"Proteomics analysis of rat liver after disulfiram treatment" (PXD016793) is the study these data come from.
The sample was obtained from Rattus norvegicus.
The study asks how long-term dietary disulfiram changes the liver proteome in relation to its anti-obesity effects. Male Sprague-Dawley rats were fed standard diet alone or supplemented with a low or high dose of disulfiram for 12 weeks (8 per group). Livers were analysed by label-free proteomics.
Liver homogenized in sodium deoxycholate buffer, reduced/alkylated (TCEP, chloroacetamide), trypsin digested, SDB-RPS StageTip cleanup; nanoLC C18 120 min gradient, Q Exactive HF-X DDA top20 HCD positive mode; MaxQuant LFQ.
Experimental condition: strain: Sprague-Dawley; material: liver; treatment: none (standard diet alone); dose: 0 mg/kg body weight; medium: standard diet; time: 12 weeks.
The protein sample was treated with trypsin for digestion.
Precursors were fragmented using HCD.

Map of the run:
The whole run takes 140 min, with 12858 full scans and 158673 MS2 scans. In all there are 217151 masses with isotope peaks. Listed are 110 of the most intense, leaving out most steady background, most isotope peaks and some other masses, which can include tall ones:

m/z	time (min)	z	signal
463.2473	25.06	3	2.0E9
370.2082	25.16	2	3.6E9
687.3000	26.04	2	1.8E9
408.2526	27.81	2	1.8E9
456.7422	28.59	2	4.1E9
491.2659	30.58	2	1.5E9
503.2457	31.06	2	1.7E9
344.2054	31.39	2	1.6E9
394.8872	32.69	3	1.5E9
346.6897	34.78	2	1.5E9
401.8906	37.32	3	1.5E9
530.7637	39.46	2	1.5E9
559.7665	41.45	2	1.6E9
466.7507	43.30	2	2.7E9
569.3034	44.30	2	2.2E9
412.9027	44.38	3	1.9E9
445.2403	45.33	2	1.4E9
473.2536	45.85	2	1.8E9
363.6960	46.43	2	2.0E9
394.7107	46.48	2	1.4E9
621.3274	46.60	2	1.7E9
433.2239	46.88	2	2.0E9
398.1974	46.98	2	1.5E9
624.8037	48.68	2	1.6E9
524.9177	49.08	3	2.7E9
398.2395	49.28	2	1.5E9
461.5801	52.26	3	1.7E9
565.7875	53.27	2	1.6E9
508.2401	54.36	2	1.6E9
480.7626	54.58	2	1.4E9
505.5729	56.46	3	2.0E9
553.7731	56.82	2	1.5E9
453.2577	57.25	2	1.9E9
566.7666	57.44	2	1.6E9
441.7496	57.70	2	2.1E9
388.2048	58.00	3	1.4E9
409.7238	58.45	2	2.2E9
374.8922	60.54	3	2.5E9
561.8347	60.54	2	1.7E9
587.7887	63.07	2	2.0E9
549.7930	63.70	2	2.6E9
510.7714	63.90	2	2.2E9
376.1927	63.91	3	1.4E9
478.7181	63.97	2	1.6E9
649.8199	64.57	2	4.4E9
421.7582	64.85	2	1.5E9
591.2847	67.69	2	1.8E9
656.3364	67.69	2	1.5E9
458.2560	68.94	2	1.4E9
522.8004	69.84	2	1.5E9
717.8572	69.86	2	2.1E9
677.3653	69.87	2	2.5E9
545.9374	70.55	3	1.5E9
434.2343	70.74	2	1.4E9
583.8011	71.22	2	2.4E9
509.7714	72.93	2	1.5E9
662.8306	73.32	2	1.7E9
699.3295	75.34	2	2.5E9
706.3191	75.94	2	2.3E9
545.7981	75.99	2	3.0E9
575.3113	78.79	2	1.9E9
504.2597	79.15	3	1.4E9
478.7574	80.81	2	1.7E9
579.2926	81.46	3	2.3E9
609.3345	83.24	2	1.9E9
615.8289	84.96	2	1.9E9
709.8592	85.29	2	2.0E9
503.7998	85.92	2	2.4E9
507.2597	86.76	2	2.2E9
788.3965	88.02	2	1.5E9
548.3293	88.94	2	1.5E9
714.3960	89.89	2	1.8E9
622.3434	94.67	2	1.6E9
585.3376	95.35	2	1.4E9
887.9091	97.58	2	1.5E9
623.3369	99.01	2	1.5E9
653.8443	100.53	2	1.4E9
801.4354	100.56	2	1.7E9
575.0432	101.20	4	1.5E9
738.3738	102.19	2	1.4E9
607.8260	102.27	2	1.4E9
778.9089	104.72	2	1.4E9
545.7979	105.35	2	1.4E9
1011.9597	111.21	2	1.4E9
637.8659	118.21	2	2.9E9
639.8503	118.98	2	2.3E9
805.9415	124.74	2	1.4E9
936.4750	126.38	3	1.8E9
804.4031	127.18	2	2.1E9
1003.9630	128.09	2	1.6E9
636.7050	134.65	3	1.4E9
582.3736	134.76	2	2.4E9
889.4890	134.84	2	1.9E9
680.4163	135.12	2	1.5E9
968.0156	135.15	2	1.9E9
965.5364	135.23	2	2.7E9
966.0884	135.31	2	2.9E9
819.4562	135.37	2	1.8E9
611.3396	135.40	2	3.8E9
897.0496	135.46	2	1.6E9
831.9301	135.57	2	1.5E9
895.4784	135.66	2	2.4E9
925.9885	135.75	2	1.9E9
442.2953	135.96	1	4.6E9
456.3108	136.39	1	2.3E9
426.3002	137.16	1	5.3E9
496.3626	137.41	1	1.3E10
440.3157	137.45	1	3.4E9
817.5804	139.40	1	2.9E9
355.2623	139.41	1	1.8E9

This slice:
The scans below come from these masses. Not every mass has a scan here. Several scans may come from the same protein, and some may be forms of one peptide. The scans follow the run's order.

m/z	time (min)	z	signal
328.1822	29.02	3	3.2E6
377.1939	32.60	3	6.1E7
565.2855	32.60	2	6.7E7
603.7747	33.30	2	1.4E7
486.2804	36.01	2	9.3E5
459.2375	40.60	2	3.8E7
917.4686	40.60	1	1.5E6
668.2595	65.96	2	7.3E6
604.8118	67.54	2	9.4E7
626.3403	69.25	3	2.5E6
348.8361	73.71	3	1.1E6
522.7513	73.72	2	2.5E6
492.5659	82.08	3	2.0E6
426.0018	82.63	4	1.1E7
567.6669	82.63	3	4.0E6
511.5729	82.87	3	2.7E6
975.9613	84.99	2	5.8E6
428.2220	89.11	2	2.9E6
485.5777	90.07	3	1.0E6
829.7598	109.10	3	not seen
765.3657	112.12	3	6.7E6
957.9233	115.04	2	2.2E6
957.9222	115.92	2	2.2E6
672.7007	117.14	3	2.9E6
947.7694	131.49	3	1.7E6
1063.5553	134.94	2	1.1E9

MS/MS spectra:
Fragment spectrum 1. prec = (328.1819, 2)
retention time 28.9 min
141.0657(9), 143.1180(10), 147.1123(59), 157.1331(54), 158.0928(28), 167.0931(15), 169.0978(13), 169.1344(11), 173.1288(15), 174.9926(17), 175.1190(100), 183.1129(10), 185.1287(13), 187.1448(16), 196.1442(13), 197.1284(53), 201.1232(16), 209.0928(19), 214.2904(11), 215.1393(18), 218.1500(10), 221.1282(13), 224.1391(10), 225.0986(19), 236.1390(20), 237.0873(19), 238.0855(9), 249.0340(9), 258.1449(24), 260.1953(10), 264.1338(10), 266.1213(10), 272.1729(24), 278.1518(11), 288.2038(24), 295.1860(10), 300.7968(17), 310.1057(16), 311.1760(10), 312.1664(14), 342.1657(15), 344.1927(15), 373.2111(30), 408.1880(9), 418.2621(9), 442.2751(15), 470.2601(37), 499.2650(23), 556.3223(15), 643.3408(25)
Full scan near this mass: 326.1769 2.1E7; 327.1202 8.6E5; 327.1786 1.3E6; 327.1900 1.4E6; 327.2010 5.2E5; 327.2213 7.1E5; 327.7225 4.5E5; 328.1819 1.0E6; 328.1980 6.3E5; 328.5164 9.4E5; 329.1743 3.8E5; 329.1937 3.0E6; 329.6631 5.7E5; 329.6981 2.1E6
First choice: not identified

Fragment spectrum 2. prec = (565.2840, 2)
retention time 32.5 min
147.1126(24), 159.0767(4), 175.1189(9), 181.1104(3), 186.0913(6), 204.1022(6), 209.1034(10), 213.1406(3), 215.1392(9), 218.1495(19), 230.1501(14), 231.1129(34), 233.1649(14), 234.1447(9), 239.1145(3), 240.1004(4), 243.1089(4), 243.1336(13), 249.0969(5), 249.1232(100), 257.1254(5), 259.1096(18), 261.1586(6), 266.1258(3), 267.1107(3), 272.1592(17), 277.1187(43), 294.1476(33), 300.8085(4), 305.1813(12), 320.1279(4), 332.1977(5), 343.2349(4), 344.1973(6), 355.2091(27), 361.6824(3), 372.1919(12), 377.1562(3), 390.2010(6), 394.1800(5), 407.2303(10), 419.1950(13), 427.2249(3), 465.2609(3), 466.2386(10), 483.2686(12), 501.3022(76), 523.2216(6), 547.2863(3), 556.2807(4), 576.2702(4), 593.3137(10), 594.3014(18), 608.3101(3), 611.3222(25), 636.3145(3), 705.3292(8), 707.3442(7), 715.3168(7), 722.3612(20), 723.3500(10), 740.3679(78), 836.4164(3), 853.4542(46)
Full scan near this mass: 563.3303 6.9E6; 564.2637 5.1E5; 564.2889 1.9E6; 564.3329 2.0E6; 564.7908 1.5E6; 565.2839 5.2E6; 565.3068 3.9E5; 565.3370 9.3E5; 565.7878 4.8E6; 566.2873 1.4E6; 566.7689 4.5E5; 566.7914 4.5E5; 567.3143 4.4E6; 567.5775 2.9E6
First choice: EFIEQQHAK (almost certain, 99%)
Protein: NADH dehydrogenase [ubiquinone] 1 beta subcomplex subunit 10 (Ndufb10, A6HCX0)
Marked peaks: 147.1126 y1, 209.1034 internal-HA, 215.1392 internal-IE-CO, 218.1495 y2, 233.1649 internal-FI-CO, 243.1336 internal-IE, 249.1232 a2, 257.1254 internal-QQ, 259.1096 b2-H2O, 261.1586 internal-FI, 266.1258 internal-QH, 277.1187 b2, 355.2091 y3, 361.6824 y6-H2O 2+, 372.1919 b3-H2O, 390.2010 b3, 394.1800 internal-QQH, 427.2249 y7 2+, 466.2386 y4-NH3, 483.2686 y4, 523.2216 internal-EQQH, 556.2807 p-H2O 2+, 594.3014 y5-NH3, 611.3222 y5, 722.3612 y6-H2O, 723.3500 y6-NH3, 740.3679 y6, 836.4164 y7-NH3, 853.4542 y7

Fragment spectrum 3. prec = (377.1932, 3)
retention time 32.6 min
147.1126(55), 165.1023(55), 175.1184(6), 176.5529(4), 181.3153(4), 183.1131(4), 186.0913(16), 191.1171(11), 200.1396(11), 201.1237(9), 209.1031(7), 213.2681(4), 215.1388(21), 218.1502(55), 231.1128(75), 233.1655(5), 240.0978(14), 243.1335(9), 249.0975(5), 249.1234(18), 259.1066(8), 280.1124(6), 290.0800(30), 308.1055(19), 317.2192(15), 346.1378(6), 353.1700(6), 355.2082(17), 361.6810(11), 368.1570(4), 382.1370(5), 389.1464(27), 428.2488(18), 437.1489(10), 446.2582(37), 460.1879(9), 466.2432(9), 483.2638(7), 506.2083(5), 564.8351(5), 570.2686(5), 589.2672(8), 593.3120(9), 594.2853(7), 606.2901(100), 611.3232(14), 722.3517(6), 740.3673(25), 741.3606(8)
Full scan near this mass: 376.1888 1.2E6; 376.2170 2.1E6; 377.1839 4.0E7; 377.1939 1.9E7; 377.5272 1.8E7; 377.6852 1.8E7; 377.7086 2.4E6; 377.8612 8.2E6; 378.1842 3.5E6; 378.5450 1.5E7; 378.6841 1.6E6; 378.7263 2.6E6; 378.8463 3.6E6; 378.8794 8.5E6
Same neutral mass as scan 2, in a different charge state and at about the same time. Recurring here: scan 2's y1, y2, y3, y4, y5 and y6.
First choice: EFIEQQHAK (almost certain, 99%)
Protein: NADH dehydrogenase [ubiquinone] 1 beta subcomplex subunit 10 (Ndufb10, A6HCX0)
Marked peaks: 147.1126 y1, 200.1396 y2-H2O, 201.1237 y2-NH3, 218.1502 y2, 249.1234 a2, 259.1066 b2-H2O, 355.2082 y3, 361.6810 y6-H2O 2+, 466.2432 y4-NH3, 483.2638 y4, 611.3232 y5, 722.3517 y6-H2O, 740.3673 y6

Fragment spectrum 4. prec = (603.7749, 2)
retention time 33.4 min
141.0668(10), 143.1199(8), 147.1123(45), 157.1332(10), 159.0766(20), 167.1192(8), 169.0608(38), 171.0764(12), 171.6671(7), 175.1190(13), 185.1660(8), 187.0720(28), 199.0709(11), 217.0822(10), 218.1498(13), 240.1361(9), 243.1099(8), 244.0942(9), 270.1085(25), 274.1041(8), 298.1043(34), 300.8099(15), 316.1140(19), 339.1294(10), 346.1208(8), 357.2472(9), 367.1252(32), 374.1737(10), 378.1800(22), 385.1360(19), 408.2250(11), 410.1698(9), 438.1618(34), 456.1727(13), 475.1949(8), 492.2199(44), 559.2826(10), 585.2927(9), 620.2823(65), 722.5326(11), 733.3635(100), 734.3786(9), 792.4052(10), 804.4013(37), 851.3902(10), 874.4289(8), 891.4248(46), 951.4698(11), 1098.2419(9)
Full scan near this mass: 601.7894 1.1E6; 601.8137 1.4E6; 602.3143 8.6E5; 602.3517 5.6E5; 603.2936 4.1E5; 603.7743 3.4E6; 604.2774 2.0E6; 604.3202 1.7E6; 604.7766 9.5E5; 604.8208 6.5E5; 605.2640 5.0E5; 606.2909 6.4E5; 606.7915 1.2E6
First choice: EGESALQNC[Carbamidomethyl]AK (almost certain, 99%)
Protein: NADH dehydrogenase [ubiquinone] 1 beta subcomplex subunit 10 (Ndufb10, A6HCX0)
Marked peaks: 147.1123 y1, 159.0766 a2, 169.0608 b2-H2O, 187.0720 b2, 199.0709 internal-ES-H2O, 217.0822 internal-ES, 218.1498 y2, 243.1099 internal-QN, 274.1041 internal-GES, 298.1043 b3-H2O, 316.1140 b3, 378.1800 y3, 385.1360 b4-H2O, 456.1727 b5-H2O, 475.1949 y4-NH3, 492.2199 y4, 620.2823 y5, 733.3635 y6, 804.4013 y7, 891.4248 y8

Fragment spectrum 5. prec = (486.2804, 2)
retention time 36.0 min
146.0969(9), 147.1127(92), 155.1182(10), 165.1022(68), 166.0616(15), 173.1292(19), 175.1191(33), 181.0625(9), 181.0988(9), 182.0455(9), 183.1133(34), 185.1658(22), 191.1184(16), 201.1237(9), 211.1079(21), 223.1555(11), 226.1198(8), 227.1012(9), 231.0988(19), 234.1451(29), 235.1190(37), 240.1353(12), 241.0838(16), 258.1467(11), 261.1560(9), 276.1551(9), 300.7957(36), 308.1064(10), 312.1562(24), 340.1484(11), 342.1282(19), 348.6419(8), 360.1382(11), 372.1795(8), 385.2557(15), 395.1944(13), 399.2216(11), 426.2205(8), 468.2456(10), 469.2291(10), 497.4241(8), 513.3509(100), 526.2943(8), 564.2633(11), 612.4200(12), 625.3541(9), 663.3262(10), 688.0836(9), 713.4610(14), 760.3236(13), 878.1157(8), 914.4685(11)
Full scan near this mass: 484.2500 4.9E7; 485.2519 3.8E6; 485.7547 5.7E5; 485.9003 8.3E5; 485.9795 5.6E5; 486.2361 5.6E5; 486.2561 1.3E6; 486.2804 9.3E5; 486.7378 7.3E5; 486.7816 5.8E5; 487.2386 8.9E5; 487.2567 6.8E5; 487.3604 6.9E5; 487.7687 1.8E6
First choice: EETVPLRK (more likely than not, 70%); else another sequence or form (less likely, 30%)
Protein: Proteasome subunit beta type-1 (Psmb1, P18421), if the peptide is right
Marked peaks: 147.1127 y1, 231.0988 a2, 241.0838 b2-H2O, 342.1282 b3-H2O, 360.1382 b3, 513.3509 y4, 612.4200 y5, 713.4610 y6

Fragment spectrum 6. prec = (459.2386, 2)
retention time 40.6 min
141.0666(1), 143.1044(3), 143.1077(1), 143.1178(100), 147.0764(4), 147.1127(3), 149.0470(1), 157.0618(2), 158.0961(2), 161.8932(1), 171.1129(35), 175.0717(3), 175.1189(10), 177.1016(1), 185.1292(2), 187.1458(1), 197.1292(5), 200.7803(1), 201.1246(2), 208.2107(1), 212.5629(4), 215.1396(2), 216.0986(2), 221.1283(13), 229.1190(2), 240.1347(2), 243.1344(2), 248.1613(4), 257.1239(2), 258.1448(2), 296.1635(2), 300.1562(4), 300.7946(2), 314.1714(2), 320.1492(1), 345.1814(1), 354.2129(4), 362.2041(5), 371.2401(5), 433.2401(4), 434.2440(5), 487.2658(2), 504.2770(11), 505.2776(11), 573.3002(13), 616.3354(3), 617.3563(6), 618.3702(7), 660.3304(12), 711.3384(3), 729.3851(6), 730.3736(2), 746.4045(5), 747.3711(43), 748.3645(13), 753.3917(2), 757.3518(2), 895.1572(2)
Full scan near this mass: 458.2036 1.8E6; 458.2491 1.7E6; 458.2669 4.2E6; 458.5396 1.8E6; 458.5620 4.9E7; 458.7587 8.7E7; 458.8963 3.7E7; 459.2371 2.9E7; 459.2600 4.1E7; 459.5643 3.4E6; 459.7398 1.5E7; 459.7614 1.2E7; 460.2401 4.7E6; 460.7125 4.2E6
First choice: GLSSDSPVR (almost certain, 98%)
Protein: CDGSH iron-sulfur domain-containing protein 1 (Cisd1, B0K020)
Marked peaks: 143.1178 a2, 147.0764 internal-SS-CO, 157.0618 internal-SS-H2O, 171.1129 b2, 175.0717 internal-SS, 175.1189 y1, 197.1292 internal-PV, 201.1246 internal-LS, 221.1283 y4-NH3 2+, 240.1347 b3-H2O, 258.1448 b3, 354.2129 y3-NH3, 371.2401 y3, 573.3002 y5, 660.3304 y6
Another precursor seems to contribute: AVELAANTK (2+, m/z 458.76): 147.1127 y1, 248.1613 y2, 300.1562 b3, 362.2041 y3, 433.2401 y4, 504.2770 y5, 746.4045 y7

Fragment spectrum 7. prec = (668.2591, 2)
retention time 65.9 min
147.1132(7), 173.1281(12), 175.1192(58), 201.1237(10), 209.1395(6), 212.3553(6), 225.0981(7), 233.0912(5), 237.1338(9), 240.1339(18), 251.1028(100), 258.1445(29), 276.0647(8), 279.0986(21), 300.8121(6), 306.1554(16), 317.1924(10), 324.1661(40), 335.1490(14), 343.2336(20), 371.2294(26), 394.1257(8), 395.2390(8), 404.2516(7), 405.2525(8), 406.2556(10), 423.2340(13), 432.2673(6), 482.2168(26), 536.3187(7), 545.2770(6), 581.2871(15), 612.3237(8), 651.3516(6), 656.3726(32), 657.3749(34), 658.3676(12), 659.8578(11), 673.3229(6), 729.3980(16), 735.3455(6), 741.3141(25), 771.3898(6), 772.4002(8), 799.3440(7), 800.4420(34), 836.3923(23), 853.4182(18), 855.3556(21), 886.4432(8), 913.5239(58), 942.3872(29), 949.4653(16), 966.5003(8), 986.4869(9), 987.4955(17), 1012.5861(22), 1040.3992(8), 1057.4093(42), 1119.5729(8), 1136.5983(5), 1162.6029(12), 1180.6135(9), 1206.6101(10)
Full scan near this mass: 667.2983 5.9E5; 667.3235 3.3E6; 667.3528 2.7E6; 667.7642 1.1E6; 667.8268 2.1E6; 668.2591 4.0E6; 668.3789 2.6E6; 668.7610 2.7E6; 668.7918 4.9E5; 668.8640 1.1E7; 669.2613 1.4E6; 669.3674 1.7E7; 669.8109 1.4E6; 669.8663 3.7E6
First choice: DYDSNC[Carbamidomethyl]VFC[Carbamidomethyl]R (almost certain, 99%)
Protein: Adenosine 5'-monophosphoramidase HINT3 (Hint3, Q8K3P7)
Marked peaks: 175.1192 y1, 251.1028 a2, 279.0986 b2, 335.1490 y2, 394.1257 b3, 482.2168 y3, 581.2871 y4, 741.3141 y5, 855.3556 y6, 942.3872 y7, 1040.3992 y8-NH3, 1057.4093 y8

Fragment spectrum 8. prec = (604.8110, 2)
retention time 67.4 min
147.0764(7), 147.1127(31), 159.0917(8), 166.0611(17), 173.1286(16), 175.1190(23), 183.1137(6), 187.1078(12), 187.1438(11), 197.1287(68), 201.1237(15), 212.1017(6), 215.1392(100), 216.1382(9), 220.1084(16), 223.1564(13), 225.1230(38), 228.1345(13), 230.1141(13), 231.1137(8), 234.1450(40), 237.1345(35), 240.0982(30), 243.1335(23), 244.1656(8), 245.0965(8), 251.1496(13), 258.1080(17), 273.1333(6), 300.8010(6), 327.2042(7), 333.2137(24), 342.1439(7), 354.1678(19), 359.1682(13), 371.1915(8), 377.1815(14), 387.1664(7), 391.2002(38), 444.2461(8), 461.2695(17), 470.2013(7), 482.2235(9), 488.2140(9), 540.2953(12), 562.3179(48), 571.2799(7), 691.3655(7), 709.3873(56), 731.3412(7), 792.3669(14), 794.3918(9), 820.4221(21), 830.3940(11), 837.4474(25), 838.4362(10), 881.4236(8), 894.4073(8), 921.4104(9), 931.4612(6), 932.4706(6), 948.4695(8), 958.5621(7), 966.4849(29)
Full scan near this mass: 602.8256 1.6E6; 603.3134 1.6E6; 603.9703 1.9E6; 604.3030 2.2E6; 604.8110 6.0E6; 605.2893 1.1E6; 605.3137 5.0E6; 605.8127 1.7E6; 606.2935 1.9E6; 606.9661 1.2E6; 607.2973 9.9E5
First choice: ELEQFTQVSK (almost certain, 99%)
Protein: NADH dehydrogenase [ubiquinone] 1 beta subcomplex subunit 10 (Ndufb10, A6HCX0)
Marked peaks: 147.1127 y1, 187.1078 internal-VS, 212.1017 internal-TQ-H2O, 215.1392 a2, 225.1230 b2-H2O, 228.1345 internal-QV, 230.1141 internal-TQ, 234.1450 y2, 240.0982 internal-EQ-H2O, 243.1335 b2, 258.1080 internal-EQ, 333.2137 y3, 354.1678 b3-H2O, 359.1682 internal-QFT-H2O, 371.1915 internal-LEQ, 377.1815 internal-QFT, 444.2461 y4-NH3, 461.2695 y4, 482.2235 b4-H2O, 540.2953 y9 2+, 562.3179 y5, 709.3873 y6, 820.4221 y7-NH3, 837.4474 y7, 948.4695 y8-H2O, 966.4849 y8

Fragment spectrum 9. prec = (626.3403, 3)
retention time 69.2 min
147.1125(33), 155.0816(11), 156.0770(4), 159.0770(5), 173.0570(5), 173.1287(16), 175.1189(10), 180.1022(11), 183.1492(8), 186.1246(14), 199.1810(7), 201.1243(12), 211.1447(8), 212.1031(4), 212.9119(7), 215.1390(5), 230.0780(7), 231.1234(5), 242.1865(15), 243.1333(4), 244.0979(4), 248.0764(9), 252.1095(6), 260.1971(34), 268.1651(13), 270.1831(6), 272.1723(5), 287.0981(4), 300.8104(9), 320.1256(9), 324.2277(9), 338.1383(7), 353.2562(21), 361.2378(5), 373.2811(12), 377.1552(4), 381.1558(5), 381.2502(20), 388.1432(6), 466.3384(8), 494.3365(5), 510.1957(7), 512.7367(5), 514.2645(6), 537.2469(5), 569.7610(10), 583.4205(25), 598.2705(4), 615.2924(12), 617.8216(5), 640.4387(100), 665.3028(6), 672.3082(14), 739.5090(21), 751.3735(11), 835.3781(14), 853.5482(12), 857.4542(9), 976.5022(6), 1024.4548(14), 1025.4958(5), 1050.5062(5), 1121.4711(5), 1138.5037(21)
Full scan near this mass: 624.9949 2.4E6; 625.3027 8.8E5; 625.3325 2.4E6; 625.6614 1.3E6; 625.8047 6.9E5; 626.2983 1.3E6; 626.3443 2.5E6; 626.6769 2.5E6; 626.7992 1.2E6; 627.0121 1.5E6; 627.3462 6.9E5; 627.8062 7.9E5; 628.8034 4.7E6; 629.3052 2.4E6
First choice: IKHNEETGDNVGPLIIK (almost certain, 99%)
Protein: CDGSH iron-sulfur domain-containing protein 1 (Cisd1, B0K020)
Marked peaks: 147.1125 y1, 155.0816 internal-GP, 159.0770 internal-TG, 173.0570 internal-GD, 183.1492 internal-PL-CO, 211.1447 internal-PL, 230.0780 internal-DN, 242.1865 b2, 252.1095 internal-HN, 260.1971 y2, 268.1651 internal-GPL, 287.0981 internal-GDN, 324.2277 internal-PLI, 361.2378 b3-H2O, 373.2811 y3, 381.2502 internal-GPLI, 388.1432 internal-TGDN, 510.1957 internal-HNEE, 512.7367 b9 2+, 569.7610 b10 2+, 583.4205 y5, 640.4387 y6, 739.5090 y7, 751.3735 b6, 853.5482 y8, 857.4542 b16-NH3 2+, 1138.5037 b10

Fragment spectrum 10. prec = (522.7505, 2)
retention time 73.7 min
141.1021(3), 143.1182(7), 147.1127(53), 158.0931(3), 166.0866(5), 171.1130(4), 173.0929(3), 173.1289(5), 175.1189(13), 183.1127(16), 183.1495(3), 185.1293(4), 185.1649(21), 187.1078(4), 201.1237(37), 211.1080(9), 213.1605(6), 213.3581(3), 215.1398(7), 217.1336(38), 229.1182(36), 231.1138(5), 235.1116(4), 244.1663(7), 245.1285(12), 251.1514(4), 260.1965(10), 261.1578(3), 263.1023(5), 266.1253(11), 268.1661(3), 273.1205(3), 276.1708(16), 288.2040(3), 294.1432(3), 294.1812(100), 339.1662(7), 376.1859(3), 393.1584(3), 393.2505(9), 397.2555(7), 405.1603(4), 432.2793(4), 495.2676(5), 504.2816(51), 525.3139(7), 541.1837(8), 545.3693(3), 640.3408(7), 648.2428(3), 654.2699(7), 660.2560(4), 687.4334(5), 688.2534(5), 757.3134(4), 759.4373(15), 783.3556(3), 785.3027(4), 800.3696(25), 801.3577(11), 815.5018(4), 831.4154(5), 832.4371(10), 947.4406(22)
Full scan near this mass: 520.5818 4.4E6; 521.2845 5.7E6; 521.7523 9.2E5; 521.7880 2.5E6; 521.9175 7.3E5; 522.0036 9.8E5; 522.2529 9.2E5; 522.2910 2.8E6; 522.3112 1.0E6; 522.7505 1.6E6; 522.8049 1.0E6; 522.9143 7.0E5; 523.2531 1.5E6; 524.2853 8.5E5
First choice: PFC[Carbamidomethyl]DGAHIK (almost certain, 99%)
Protein: CDGSH iron-sulfur domain-containing protein 1 (Cisd1, B0K020)
Marked peaks: 147.1127 y1, 217.1336 a2, 245.1285 b2, 260.1965 y2, 266.1253 internal-GAH, 393.1584 b7 2+, 397.2555 y3, 405.1603 b3, 525.3139 y5, 640.3408 y6, 648.2428 b6, 757.3134 a7, 785.3027 b7, 800.3696 y7, 947.4406 y8

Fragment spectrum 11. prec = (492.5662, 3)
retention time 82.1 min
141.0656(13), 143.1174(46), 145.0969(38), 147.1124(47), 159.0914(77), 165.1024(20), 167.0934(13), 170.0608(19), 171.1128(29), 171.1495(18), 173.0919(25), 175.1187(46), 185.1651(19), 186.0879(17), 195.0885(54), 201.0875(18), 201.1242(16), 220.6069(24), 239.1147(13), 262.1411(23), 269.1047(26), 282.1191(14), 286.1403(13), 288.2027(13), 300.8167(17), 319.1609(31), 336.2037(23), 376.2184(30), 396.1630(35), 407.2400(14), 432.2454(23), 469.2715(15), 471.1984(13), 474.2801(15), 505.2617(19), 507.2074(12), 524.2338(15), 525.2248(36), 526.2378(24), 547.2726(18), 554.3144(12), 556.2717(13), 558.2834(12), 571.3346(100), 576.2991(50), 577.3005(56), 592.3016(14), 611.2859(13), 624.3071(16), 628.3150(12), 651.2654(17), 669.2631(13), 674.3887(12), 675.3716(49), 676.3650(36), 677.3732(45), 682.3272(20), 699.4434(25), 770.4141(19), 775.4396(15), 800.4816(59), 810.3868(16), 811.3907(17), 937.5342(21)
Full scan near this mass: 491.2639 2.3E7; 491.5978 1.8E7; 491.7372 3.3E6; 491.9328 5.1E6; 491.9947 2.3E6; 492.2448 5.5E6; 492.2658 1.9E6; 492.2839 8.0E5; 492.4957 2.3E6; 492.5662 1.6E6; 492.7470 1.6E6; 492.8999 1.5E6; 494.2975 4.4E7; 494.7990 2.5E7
First choice: VVHAFDMEDLGDK (highly likely, 90%)
Protein: CDGSH iron-sulfur domain-containing protein 1 (Cisd1, B0K020)
Marked peaks: 147.1124 y1, 171.1495 a2, 262.1411 y2, 319.1609 y3, 336.2037 b3, 407.2400 b4, 432.2454 y4, 547.2726 y5, 554.3144 b5
Another precursor seems to contribute: HGSWGSGLDMHTKPWIR (4+, m/z 491.99): 175.1187 y1, 195.0885 b2, 282.1191 b3, 288.2027 y2, 474.2801 y3, 525.2248 b5, 571.3346 y4, 800.4816 y6, 937.5342 y7

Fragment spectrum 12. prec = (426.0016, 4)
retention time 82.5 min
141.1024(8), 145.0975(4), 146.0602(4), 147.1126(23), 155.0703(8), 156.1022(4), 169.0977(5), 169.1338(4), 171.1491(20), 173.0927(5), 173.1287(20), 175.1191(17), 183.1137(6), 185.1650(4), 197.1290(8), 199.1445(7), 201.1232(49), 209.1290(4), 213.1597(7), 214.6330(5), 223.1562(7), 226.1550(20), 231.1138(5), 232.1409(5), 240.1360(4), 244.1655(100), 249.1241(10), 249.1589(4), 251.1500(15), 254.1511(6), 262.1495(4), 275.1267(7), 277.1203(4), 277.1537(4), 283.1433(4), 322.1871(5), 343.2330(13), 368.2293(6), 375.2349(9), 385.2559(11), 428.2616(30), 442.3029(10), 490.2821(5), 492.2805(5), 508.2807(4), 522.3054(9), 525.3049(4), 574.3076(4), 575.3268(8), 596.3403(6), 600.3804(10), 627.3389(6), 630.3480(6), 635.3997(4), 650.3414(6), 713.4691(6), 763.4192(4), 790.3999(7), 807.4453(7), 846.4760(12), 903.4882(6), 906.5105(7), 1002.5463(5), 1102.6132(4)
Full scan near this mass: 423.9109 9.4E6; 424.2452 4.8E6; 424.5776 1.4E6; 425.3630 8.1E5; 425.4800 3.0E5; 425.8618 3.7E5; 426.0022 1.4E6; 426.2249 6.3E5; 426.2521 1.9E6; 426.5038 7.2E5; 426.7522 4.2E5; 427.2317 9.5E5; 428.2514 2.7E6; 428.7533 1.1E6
First choice: DIKPAALHHYLVVPK (almost certain, 99%)
Protein: Adenosine 5'-monophosphoramidase HINT3 (Hint3, Q8K3P7)
Marked peaks: 141.1024 internal-PA-CO, 147.1126 y1, 169.0977 internal-PA, 169.1338 internal-VP-CO, 171.1491 internal-VV-CO, 185.1650 internal-LV-CO, 197.1290 internal-VP, 199.1445 internal-VV, 201.1232 a2, 213.1597 internal-LV, 223.1562 internal-LH-CO, 226.1550 y2-H2O, 240.1360 internal-PAA, 244.1655 y2, 249.1589 internal-YL-CO, 251.1500 internal-LH, 254.1511 b5-H2O 2+, 275.1267 internal-HH, 277.1537 internal-YL, 322.1871 internal-ALH, 343.2330 y3, 368.2293 internal-KPAA, 428.2616 y7 2+, 442.3029 y4, 492.2805 b9 2+, 508.2807 b5-NH3, 525.3049 b5, 596.3403 b6, 627.3389 internal-PAALHH, 630.3480 b11 2+, 846.4760 b8

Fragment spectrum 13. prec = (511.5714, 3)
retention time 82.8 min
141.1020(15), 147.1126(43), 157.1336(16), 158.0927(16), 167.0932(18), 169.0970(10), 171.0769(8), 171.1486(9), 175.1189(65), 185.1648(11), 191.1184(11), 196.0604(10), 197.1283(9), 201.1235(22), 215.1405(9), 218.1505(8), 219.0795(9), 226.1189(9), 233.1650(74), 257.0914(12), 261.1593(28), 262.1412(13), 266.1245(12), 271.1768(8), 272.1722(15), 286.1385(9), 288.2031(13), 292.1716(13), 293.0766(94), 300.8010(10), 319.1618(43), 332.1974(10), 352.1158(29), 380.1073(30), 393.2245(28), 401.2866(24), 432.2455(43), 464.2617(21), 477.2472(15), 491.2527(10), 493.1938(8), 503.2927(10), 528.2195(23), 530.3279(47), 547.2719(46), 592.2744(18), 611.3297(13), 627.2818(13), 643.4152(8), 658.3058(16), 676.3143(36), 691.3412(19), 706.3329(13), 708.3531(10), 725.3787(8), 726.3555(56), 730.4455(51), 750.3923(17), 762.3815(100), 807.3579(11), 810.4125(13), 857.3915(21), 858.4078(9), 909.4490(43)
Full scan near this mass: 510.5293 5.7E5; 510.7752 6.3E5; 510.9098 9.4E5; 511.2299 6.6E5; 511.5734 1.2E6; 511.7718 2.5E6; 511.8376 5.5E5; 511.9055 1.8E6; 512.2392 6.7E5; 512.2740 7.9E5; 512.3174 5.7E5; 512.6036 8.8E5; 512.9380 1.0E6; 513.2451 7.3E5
First choice: VVH[Carbamidomethyl]AFDMEDLGDK (about even, 50%); else [Carbamidomethyl]-VVHAFDMEDLGDK (less likely, 25%); else another sequence or form (less likely, 25%)
Protein: CDGSH iron-sulfur domain-containing protein 1 (Cisd1, B0K020), if the peptide is right
Marked peaks (top candidate): 147.1126 y1, 171.1486 a2, 262.1412 y2, 286.1385 internal-DLG, 319.1618 y3, 393.2245 b3, 432.2455 y4, 464.2617 b4, 528.2195 internal-H[Carbamidomethyl]AFD, 547.2719 y5, 611.3297 b5, 627.2818 b11-H2O 2+, 658.3058 y6-H2O, 676.3143 y6, 708.3531 b6-H2O, 726.3555 b6, 807.3579 y7, 857.3915 b7

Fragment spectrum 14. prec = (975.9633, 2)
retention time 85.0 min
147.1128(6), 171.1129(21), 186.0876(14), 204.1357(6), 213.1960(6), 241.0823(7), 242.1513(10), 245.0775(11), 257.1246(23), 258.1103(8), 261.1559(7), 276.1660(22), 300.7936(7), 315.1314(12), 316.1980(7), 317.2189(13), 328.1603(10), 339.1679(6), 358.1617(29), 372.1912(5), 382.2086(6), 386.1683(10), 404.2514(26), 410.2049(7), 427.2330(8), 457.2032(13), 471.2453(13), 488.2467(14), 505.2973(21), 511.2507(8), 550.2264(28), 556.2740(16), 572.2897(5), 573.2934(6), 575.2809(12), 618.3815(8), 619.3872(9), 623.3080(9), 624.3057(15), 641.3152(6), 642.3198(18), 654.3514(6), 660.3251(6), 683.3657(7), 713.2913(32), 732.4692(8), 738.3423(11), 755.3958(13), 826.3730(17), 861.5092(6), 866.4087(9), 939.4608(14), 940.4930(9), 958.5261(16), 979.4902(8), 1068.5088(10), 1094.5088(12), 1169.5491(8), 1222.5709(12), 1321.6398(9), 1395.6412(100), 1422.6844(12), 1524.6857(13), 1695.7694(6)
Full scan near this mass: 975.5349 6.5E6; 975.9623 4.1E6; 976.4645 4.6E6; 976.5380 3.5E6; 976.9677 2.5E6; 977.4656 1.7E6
First choice: VAAGQEPETELLYC[Carbamidomethyl]ENK (almost certain, 99%)
Protein: Adenosine 5'-monophosphoramidase HINT3 (Hint3, Q8K3P7)
Marked peaks: 147.1128 y1, 171.1129 b2, 242.1513 b3, 257.1246 internal-AGQ, 261.1559 y2, 315.1314 internal-GQE, 328.1603 internal-AAGQ, 372.1912 y3-H2O, 386.1683 internal-AGQE, 410.2049 b5-NH3, 427.2330 b5, 550.2264 y4, 556.2740 b6, 683.3657 internal-PETELL, 713.2913 y5, 826.3730 y6, 939.4608 y7, 1068.5088 y8, 1169.5491 y9, 1395.6412 y11, 1524.6857 y12

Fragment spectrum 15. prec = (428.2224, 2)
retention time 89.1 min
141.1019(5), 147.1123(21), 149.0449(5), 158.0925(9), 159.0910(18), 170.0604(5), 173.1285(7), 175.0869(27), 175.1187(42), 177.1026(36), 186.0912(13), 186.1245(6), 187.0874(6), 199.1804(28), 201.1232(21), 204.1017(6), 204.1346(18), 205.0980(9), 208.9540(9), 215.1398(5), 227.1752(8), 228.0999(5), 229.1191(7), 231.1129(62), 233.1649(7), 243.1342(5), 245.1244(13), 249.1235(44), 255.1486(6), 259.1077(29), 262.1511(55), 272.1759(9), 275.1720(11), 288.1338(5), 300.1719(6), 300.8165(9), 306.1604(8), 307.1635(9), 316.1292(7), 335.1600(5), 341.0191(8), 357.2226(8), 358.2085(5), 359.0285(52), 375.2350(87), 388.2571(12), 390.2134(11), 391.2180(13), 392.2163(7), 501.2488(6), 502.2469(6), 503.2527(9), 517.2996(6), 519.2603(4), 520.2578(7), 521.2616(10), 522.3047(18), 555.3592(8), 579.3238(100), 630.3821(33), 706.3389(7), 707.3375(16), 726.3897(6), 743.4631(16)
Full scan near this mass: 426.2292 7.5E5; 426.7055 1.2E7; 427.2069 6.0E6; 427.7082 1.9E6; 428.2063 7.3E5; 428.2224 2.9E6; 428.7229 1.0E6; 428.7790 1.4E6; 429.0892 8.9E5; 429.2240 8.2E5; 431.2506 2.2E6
First choice: EFGFLSR (almost certain, 99%)
Protein: Adenosine 5'-monophosphoramidase HINT3 (Hint3, Q8K3P7)
Marked peaks: 158.0925 y1-NH3, 175.1187 y1, 245.1244 y2-NH3, 249.1235 a2, 259.1077 b2-H2O, 262.1511 y2, 316.1292 b3-H2O, 357.2226 y3-H2O, 358.2085 y3-NH3, 375.2350 y3, 522.3047 y4, 579.3238 y5, 726.3897 y6

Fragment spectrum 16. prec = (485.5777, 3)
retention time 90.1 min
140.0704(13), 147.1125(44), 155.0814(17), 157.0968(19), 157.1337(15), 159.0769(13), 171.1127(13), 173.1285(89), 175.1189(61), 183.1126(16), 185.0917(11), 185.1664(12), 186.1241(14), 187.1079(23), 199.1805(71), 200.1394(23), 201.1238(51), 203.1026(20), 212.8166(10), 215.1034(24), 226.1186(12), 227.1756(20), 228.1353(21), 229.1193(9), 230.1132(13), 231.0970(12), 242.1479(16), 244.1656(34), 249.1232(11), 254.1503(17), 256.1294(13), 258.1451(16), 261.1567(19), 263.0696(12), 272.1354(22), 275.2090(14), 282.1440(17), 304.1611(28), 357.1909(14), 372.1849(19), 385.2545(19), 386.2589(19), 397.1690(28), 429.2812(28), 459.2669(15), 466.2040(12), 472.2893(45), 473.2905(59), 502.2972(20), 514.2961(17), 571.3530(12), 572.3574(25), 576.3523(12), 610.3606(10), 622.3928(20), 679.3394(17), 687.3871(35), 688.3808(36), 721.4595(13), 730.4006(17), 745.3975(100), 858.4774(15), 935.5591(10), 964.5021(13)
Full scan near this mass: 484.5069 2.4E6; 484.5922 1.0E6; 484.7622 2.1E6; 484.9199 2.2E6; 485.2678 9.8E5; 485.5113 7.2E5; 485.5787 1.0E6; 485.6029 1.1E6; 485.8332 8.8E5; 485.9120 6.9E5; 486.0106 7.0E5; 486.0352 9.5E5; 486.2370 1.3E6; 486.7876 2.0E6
First choice: not identified

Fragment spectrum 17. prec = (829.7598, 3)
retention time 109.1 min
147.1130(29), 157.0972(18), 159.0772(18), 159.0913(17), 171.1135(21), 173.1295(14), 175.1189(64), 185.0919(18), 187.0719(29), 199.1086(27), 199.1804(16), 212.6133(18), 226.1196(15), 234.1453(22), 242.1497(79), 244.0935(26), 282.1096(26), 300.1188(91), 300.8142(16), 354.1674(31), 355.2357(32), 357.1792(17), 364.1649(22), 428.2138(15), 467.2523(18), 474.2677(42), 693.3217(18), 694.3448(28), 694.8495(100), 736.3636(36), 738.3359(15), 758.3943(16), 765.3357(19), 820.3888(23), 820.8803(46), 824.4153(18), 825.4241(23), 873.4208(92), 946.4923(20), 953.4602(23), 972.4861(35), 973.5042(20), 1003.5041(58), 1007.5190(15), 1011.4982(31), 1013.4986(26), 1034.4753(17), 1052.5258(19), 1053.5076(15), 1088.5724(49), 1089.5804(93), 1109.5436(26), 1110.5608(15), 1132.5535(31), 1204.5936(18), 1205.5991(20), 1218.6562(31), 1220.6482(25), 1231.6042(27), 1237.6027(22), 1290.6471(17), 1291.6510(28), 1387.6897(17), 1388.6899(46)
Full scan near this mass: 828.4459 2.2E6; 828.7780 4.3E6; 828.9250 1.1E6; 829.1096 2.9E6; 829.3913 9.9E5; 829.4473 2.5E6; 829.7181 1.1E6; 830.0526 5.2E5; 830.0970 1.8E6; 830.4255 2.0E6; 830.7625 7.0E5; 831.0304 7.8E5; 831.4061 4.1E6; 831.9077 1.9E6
First choice: [Gln->pyro-Glu]-QEILENKDVVVQHVHFDGLER (almost certain, 99%)
Protein: Sorting and assembly machinery component 50 homolog (Samm50, Q6AXV4)
Marked peaks: 175.1189 y1, 354.1674 b3, 357.1792 internal-LEN, 428.2138 y7-H2O 2+, 467.2523 b4, 474.2677 y4, 736.3636 y6, 758.3943 b13 2+, 825.4241 y14 2+, 873.4208 y7, 946.4923 y16 2+, 953.4602 b8, 972.4861 y8, 1052.5258 b9, 1109.5436 y9, 1237.6027 y10

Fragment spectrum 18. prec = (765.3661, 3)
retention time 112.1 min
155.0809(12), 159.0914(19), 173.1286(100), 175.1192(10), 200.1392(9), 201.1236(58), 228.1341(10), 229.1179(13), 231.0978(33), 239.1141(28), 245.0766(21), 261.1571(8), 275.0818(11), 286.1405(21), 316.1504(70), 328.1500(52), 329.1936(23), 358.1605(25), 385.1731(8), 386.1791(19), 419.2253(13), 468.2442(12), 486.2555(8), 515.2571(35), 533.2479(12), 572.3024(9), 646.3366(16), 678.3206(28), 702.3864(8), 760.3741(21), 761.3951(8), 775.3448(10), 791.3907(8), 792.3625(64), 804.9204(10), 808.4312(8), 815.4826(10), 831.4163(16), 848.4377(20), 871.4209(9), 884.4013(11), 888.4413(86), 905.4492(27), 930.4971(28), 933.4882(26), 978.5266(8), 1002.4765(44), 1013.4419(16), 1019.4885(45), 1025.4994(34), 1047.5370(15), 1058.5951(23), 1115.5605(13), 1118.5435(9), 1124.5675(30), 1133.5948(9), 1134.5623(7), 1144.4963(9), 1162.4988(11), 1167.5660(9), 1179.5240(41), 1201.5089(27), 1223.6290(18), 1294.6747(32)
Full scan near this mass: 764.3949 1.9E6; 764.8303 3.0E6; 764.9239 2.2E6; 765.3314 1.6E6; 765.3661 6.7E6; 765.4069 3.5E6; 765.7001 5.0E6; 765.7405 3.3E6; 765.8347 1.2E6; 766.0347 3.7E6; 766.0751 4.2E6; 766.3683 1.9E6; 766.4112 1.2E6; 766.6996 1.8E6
First choice: THFFLNAGNLC[Carbamidomethyl]NLNYGEGPR (almost certain, 99%)
Protein: Sorting and assembly machinery component 50 homolog (Samm50, Q6AXV4)
Marked peaks: 175.1192 y1, 239.1141 b2, 329.1936 y3, 386.1791 b3, 515.2571 y5, 533.2479 b4, 646.3366 b5, 678.3206 y6, 760.3741 b6, 775.3448 y7-NH3, 792.3625 y7, 831.4163 b7, 871.4209 b8-NH3, 888.4413 b8, 905.4492 y8, 1002.4765 b9, 1019.4885 y9, 1115.5605 b10, 1162.4988 y10-NH3, 1179.5240 y10
Another precursor seems to contribute: TVDLGLSSNIAVVHPSLGDSANK (3+, m/z 765.41): 201.1236 b2, 261.1571 y2, 316.1504 b3, 419.2253 y4, 486.2555 b5, 791.3907 y8, 1025.4994 y10, 1124.5675 y11, 1294.6747 y13

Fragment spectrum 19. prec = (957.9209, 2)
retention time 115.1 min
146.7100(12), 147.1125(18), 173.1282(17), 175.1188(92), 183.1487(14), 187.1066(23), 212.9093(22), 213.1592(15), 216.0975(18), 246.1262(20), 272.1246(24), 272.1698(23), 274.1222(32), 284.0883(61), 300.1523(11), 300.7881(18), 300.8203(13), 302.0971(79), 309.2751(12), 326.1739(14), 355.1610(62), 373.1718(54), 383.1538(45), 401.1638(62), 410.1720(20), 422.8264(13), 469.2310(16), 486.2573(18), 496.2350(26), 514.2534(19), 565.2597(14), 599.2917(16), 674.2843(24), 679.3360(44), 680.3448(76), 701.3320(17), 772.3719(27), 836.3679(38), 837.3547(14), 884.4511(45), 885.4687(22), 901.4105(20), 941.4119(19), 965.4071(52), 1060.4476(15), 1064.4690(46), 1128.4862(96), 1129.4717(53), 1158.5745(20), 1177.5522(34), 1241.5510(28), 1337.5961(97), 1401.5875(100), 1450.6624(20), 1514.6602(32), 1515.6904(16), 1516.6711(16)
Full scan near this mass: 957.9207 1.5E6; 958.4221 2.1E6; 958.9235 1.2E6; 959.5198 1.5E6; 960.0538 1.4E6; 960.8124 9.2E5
First choice: EGDVIC[Carbamidomethyl]IYEAEM[Oxidation]QWR (almost certain, 99%)
Protein: NADH dehydrogenase [ubiquinone] 1 beta subcomplex subunit 10 (Ndufb10, A6HCX0)
Marked peaks: 175.1188 y1, 213.1592 internal-VI, 246.1262 internal-IC[Carbamidomethyl]-CO, 272.1246 internal-GDV, 274.1222 internal-IC[Carbamidomethyl], 284.0883 b3-H2O, 302.0971 b3, 373.1718 a4, 383.1538 b4-H2O, 401.1638 b4, 486.2573 a5, 496.2350 b5-H2O, 514.2534 b5, 674.2843 b6, 701.3320 y5-CH4SO, 772.3719 y6-CH4SO, 836.3679 y6, 901.4105 y7-CH4SO, 965.4071 y7, 1064.4690 y8-CH4SO, 1128.4862 y8, 1177.5522 y9-CH4SO, 1241.5510 y9, 1337.5961 y10-CH4SO, 1401.5875 y10, 1514.6602 y11

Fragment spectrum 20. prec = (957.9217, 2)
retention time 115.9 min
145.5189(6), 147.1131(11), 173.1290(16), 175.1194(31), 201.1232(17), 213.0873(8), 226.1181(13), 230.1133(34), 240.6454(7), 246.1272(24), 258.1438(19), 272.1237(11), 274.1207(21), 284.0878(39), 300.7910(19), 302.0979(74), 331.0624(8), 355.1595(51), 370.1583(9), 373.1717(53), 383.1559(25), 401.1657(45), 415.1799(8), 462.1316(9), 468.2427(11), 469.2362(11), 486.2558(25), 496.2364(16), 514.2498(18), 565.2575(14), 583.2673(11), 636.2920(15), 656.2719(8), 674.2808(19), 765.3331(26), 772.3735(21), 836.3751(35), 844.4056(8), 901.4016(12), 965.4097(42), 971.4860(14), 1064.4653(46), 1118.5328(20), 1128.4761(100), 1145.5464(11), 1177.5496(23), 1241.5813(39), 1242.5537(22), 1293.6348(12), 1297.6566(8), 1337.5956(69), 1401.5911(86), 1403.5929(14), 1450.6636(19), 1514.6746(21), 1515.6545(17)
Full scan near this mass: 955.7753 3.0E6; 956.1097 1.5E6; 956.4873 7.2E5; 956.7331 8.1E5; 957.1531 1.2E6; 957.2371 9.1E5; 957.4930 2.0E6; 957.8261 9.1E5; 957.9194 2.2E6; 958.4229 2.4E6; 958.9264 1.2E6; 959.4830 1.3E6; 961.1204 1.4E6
The same precursor as scan 19. Shared peaks include that scan's b5, b6, y1, y6, y7, y8, y10 and y11.
First choice: EGDVIC[Carbamidomethyl]IYEAEM[Oxidation]QWR (almost certain, 99%)
Protein: NADH dehydrogenase [ubiquinone] 1 beta subcomplex subunit 10 (Ndufb10, A6HCX0)
Marked peaks: 175.1194 y1, 246.1272 internal-IC[Carbamidomethyl]-CO, 272.1237 internal-GDV, 274.1207 internal-IC[Carbamidomethyl], 284.0878 b3-H2O, 302.0979 b3, 373.1717 a4, 383.1559 b4-H2O, 401.1657 b4, 486.2558 a5, 496.2364 b5-H2O, 514.2498 b5, 636.2920 y4, 656.2719 b6-H2O, 674.2808 b6, 765.3331 y5, 772.3735 y6-CH4SO, 836.3751 y6, 965.4097 y7, 1128.4761 y8, 1337.5956 y10-CH4SO, 1401.5911 y10, 1514.6746 y11

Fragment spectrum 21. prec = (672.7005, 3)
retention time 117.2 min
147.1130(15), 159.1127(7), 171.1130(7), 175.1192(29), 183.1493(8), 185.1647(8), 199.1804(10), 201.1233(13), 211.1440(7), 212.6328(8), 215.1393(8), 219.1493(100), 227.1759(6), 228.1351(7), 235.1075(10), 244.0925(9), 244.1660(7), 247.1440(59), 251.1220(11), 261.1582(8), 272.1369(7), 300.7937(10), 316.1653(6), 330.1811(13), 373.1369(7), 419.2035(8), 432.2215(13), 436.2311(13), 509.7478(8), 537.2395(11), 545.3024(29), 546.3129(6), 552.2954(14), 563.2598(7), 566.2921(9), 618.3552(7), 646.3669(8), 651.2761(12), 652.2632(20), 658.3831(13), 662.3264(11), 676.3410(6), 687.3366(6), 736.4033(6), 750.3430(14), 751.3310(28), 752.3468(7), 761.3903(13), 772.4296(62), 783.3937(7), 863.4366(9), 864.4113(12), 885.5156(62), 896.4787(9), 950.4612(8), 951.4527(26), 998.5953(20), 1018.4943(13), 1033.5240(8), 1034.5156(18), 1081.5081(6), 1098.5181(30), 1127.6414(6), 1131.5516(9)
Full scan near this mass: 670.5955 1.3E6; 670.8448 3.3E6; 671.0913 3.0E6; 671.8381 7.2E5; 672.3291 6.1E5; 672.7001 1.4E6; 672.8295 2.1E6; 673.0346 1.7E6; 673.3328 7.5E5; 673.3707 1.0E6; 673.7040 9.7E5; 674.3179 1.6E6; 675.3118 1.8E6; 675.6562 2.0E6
First choice: RDFKVDQEIINIIQER (almost certain, 99%)
Protein: NADH dehydrogenase [ubiquinone] 1 beta subcomplex subunit 10 (Ndufb10, A6HCX0)
Marked peaks: 175.1192 y1, 272.1369 b2, 373.1369 internal-DQE, 419.2035 b3, 432.2215 y3, 436.2311 b7-H2O 2+, 509.7478 b8 2+, 545.3024 y4, 566.2921 b9 2+, 646.3669 b5, 658.3831 y5, 736.4033 b12 2+, 761.3903 b6, 772.4296 y6, 885.5156 y7, 998.5953 y8, 1018.4943 b8, 1127.6414 y9

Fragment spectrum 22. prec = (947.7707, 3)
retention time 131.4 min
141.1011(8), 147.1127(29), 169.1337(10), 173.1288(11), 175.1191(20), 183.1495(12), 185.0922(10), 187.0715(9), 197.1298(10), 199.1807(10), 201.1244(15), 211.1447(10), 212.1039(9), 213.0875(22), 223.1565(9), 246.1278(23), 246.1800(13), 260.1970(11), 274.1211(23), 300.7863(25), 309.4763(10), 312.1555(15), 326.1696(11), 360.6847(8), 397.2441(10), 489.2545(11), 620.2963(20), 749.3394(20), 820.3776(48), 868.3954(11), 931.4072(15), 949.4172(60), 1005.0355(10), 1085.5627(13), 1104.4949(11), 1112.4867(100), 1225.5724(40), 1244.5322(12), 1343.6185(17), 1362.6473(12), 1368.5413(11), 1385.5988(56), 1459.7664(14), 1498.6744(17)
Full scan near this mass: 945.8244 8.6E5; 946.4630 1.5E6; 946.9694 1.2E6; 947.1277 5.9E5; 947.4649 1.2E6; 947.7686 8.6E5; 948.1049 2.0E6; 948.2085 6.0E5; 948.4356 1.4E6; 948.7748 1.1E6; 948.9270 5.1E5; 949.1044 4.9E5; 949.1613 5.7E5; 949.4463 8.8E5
First choice: VPDITEC[Carbamidomethyl]KEGDVIC[Carbamidomethyl]IYEAEMQWR (almost certain, 99%)
Protein: NADH dehydrogenase [ubiquinone] 1 beta subcomplex subunit 10 (Ndufb10, A6HCX0)
Marked peaks: 169.1337 a2, 175.1191 y1, 185.0922 internal-PD-CO, 187.0715 internal-EG, 197.1298 b2, 213.0875 internal-PD, 246.1278 internal-IC[Carbamidomethyl]-CO, 274.1211 internal-IC[Carbamidomethyl], 312.1555 b3, 326.1696 internal-PDI, 489.2545 y3, 620.2963 y4, 749.3394 y5, 820.3776 y6, 931.4072 y7-H2O, 949.4172 y7, 1112.4867 y8, 1225.5724 y9, 1244.5322 b11, 1343.6185 b12, 1385.5988 y10, 1498.6744 y11

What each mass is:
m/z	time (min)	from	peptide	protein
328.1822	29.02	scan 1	unassigned	-
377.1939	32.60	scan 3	EFIEQQHAK	Ndufb10
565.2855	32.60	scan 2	EFIEQQHAK	Ndufb10
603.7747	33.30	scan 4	EGESALQNC[Carbamidomethyl]AK	Ndufb10
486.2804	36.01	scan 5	EETVPLRK (uncertain)	Psmb1, if the peptide is right
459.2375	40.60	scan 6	GLSSDSPVR	Cisd1
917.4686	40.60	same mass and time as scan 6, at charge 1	GLSSDSPVR	Cisd1
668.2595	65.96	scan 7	DYDSNC[Carbamidomethyl]VFC[Carbamidomethyl]R	Hint3
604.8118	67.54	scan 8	ELEQFTQVSK	Ndufb10
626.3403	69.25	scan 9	IKHNEETGDNVGPLIIK	Cisd1
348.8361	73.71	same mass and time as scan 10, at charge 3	PFC[Carbamidomethyl]DGAHIK	Cisd1
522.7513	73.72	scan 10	PFC[Carbamidomethyl]DGAHIK	Cisd1
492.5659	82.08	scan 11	VVHAFDMEDLGDK	Cisd1
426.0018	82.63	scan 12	DIKPAALHHYLVVPK	Hint3
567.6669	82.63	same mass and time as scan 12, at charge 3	DIKPAALHHYLVVPK	Hint3
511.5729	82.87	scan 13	VVH[Carbamidomethyl]AFDMEDLGDK (only a guess)	Cisd1, if the peptide is right
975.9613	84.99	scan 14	VAAGQEPETELLYC[Carbamidomethyl]ENK	Hint3
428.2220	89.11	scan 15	EFGFLSR	Hint3
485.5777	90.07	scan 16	unassigned	-
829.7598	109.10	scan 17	[Gln->pyro-Glu]-QEILENKDVVVQHVHFDGLER	Samm50
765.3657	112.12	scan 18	THFFLNAGNLC[Carbamidomethyl]NLNYGEGPR	Samm50
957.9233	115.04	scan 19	EGDVIC[Carbamidomethyl]IYEAEM[Oxidation]QWR	Ndufb10
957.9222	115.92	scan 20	EGDVIC[Carbamidomethyl]IYEAEM[Oxidation]QWR	Ndufb10
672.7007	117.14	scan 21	RDFKVDQEIINIIQER	Ndufb10
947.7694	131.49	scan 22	VPDITEC[Carbamidomethyl]KEGDVIC[Carbamidomethyl]IYEAEMQWR	Ndufb10
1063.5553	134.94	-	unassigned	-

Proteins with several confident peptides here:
- Scans 2, 3, 4, 8, 19, 20, 21 and 22: 6 peptides of NADH dehydrogenase [ubiquinone] 1 beta subcomplex subunit 10 (Ndufb10, A6HCX0). These scans cover residues 50-58, 71-109 and 117-137 of its 176 residues.
- Scans 6, 9, 10 and 11: 4 peptides of CDGSH iron-sulfur domain-containing protein 1 (Cisd1, B0K020). These scans cover residues 2-10, 56-68 and 81-104 of its 108 residues. Scan 13 may belong here too.
- Scans 7, 12, 14 and 15: 4 peptides of Adenosine 5'-monophosphoramidase HINT3 (Hint3, Q8K3P7). These scans cover residues 36-62, 69-83 and 147-153 of its 175 residues.
- Scans 17 and 18: 2 peptides of Sorting and assembly machinery component 50 homolog (Samm50, Q6AXV4). These scans cover residues 37-57 and 393-412 of its 469 residues.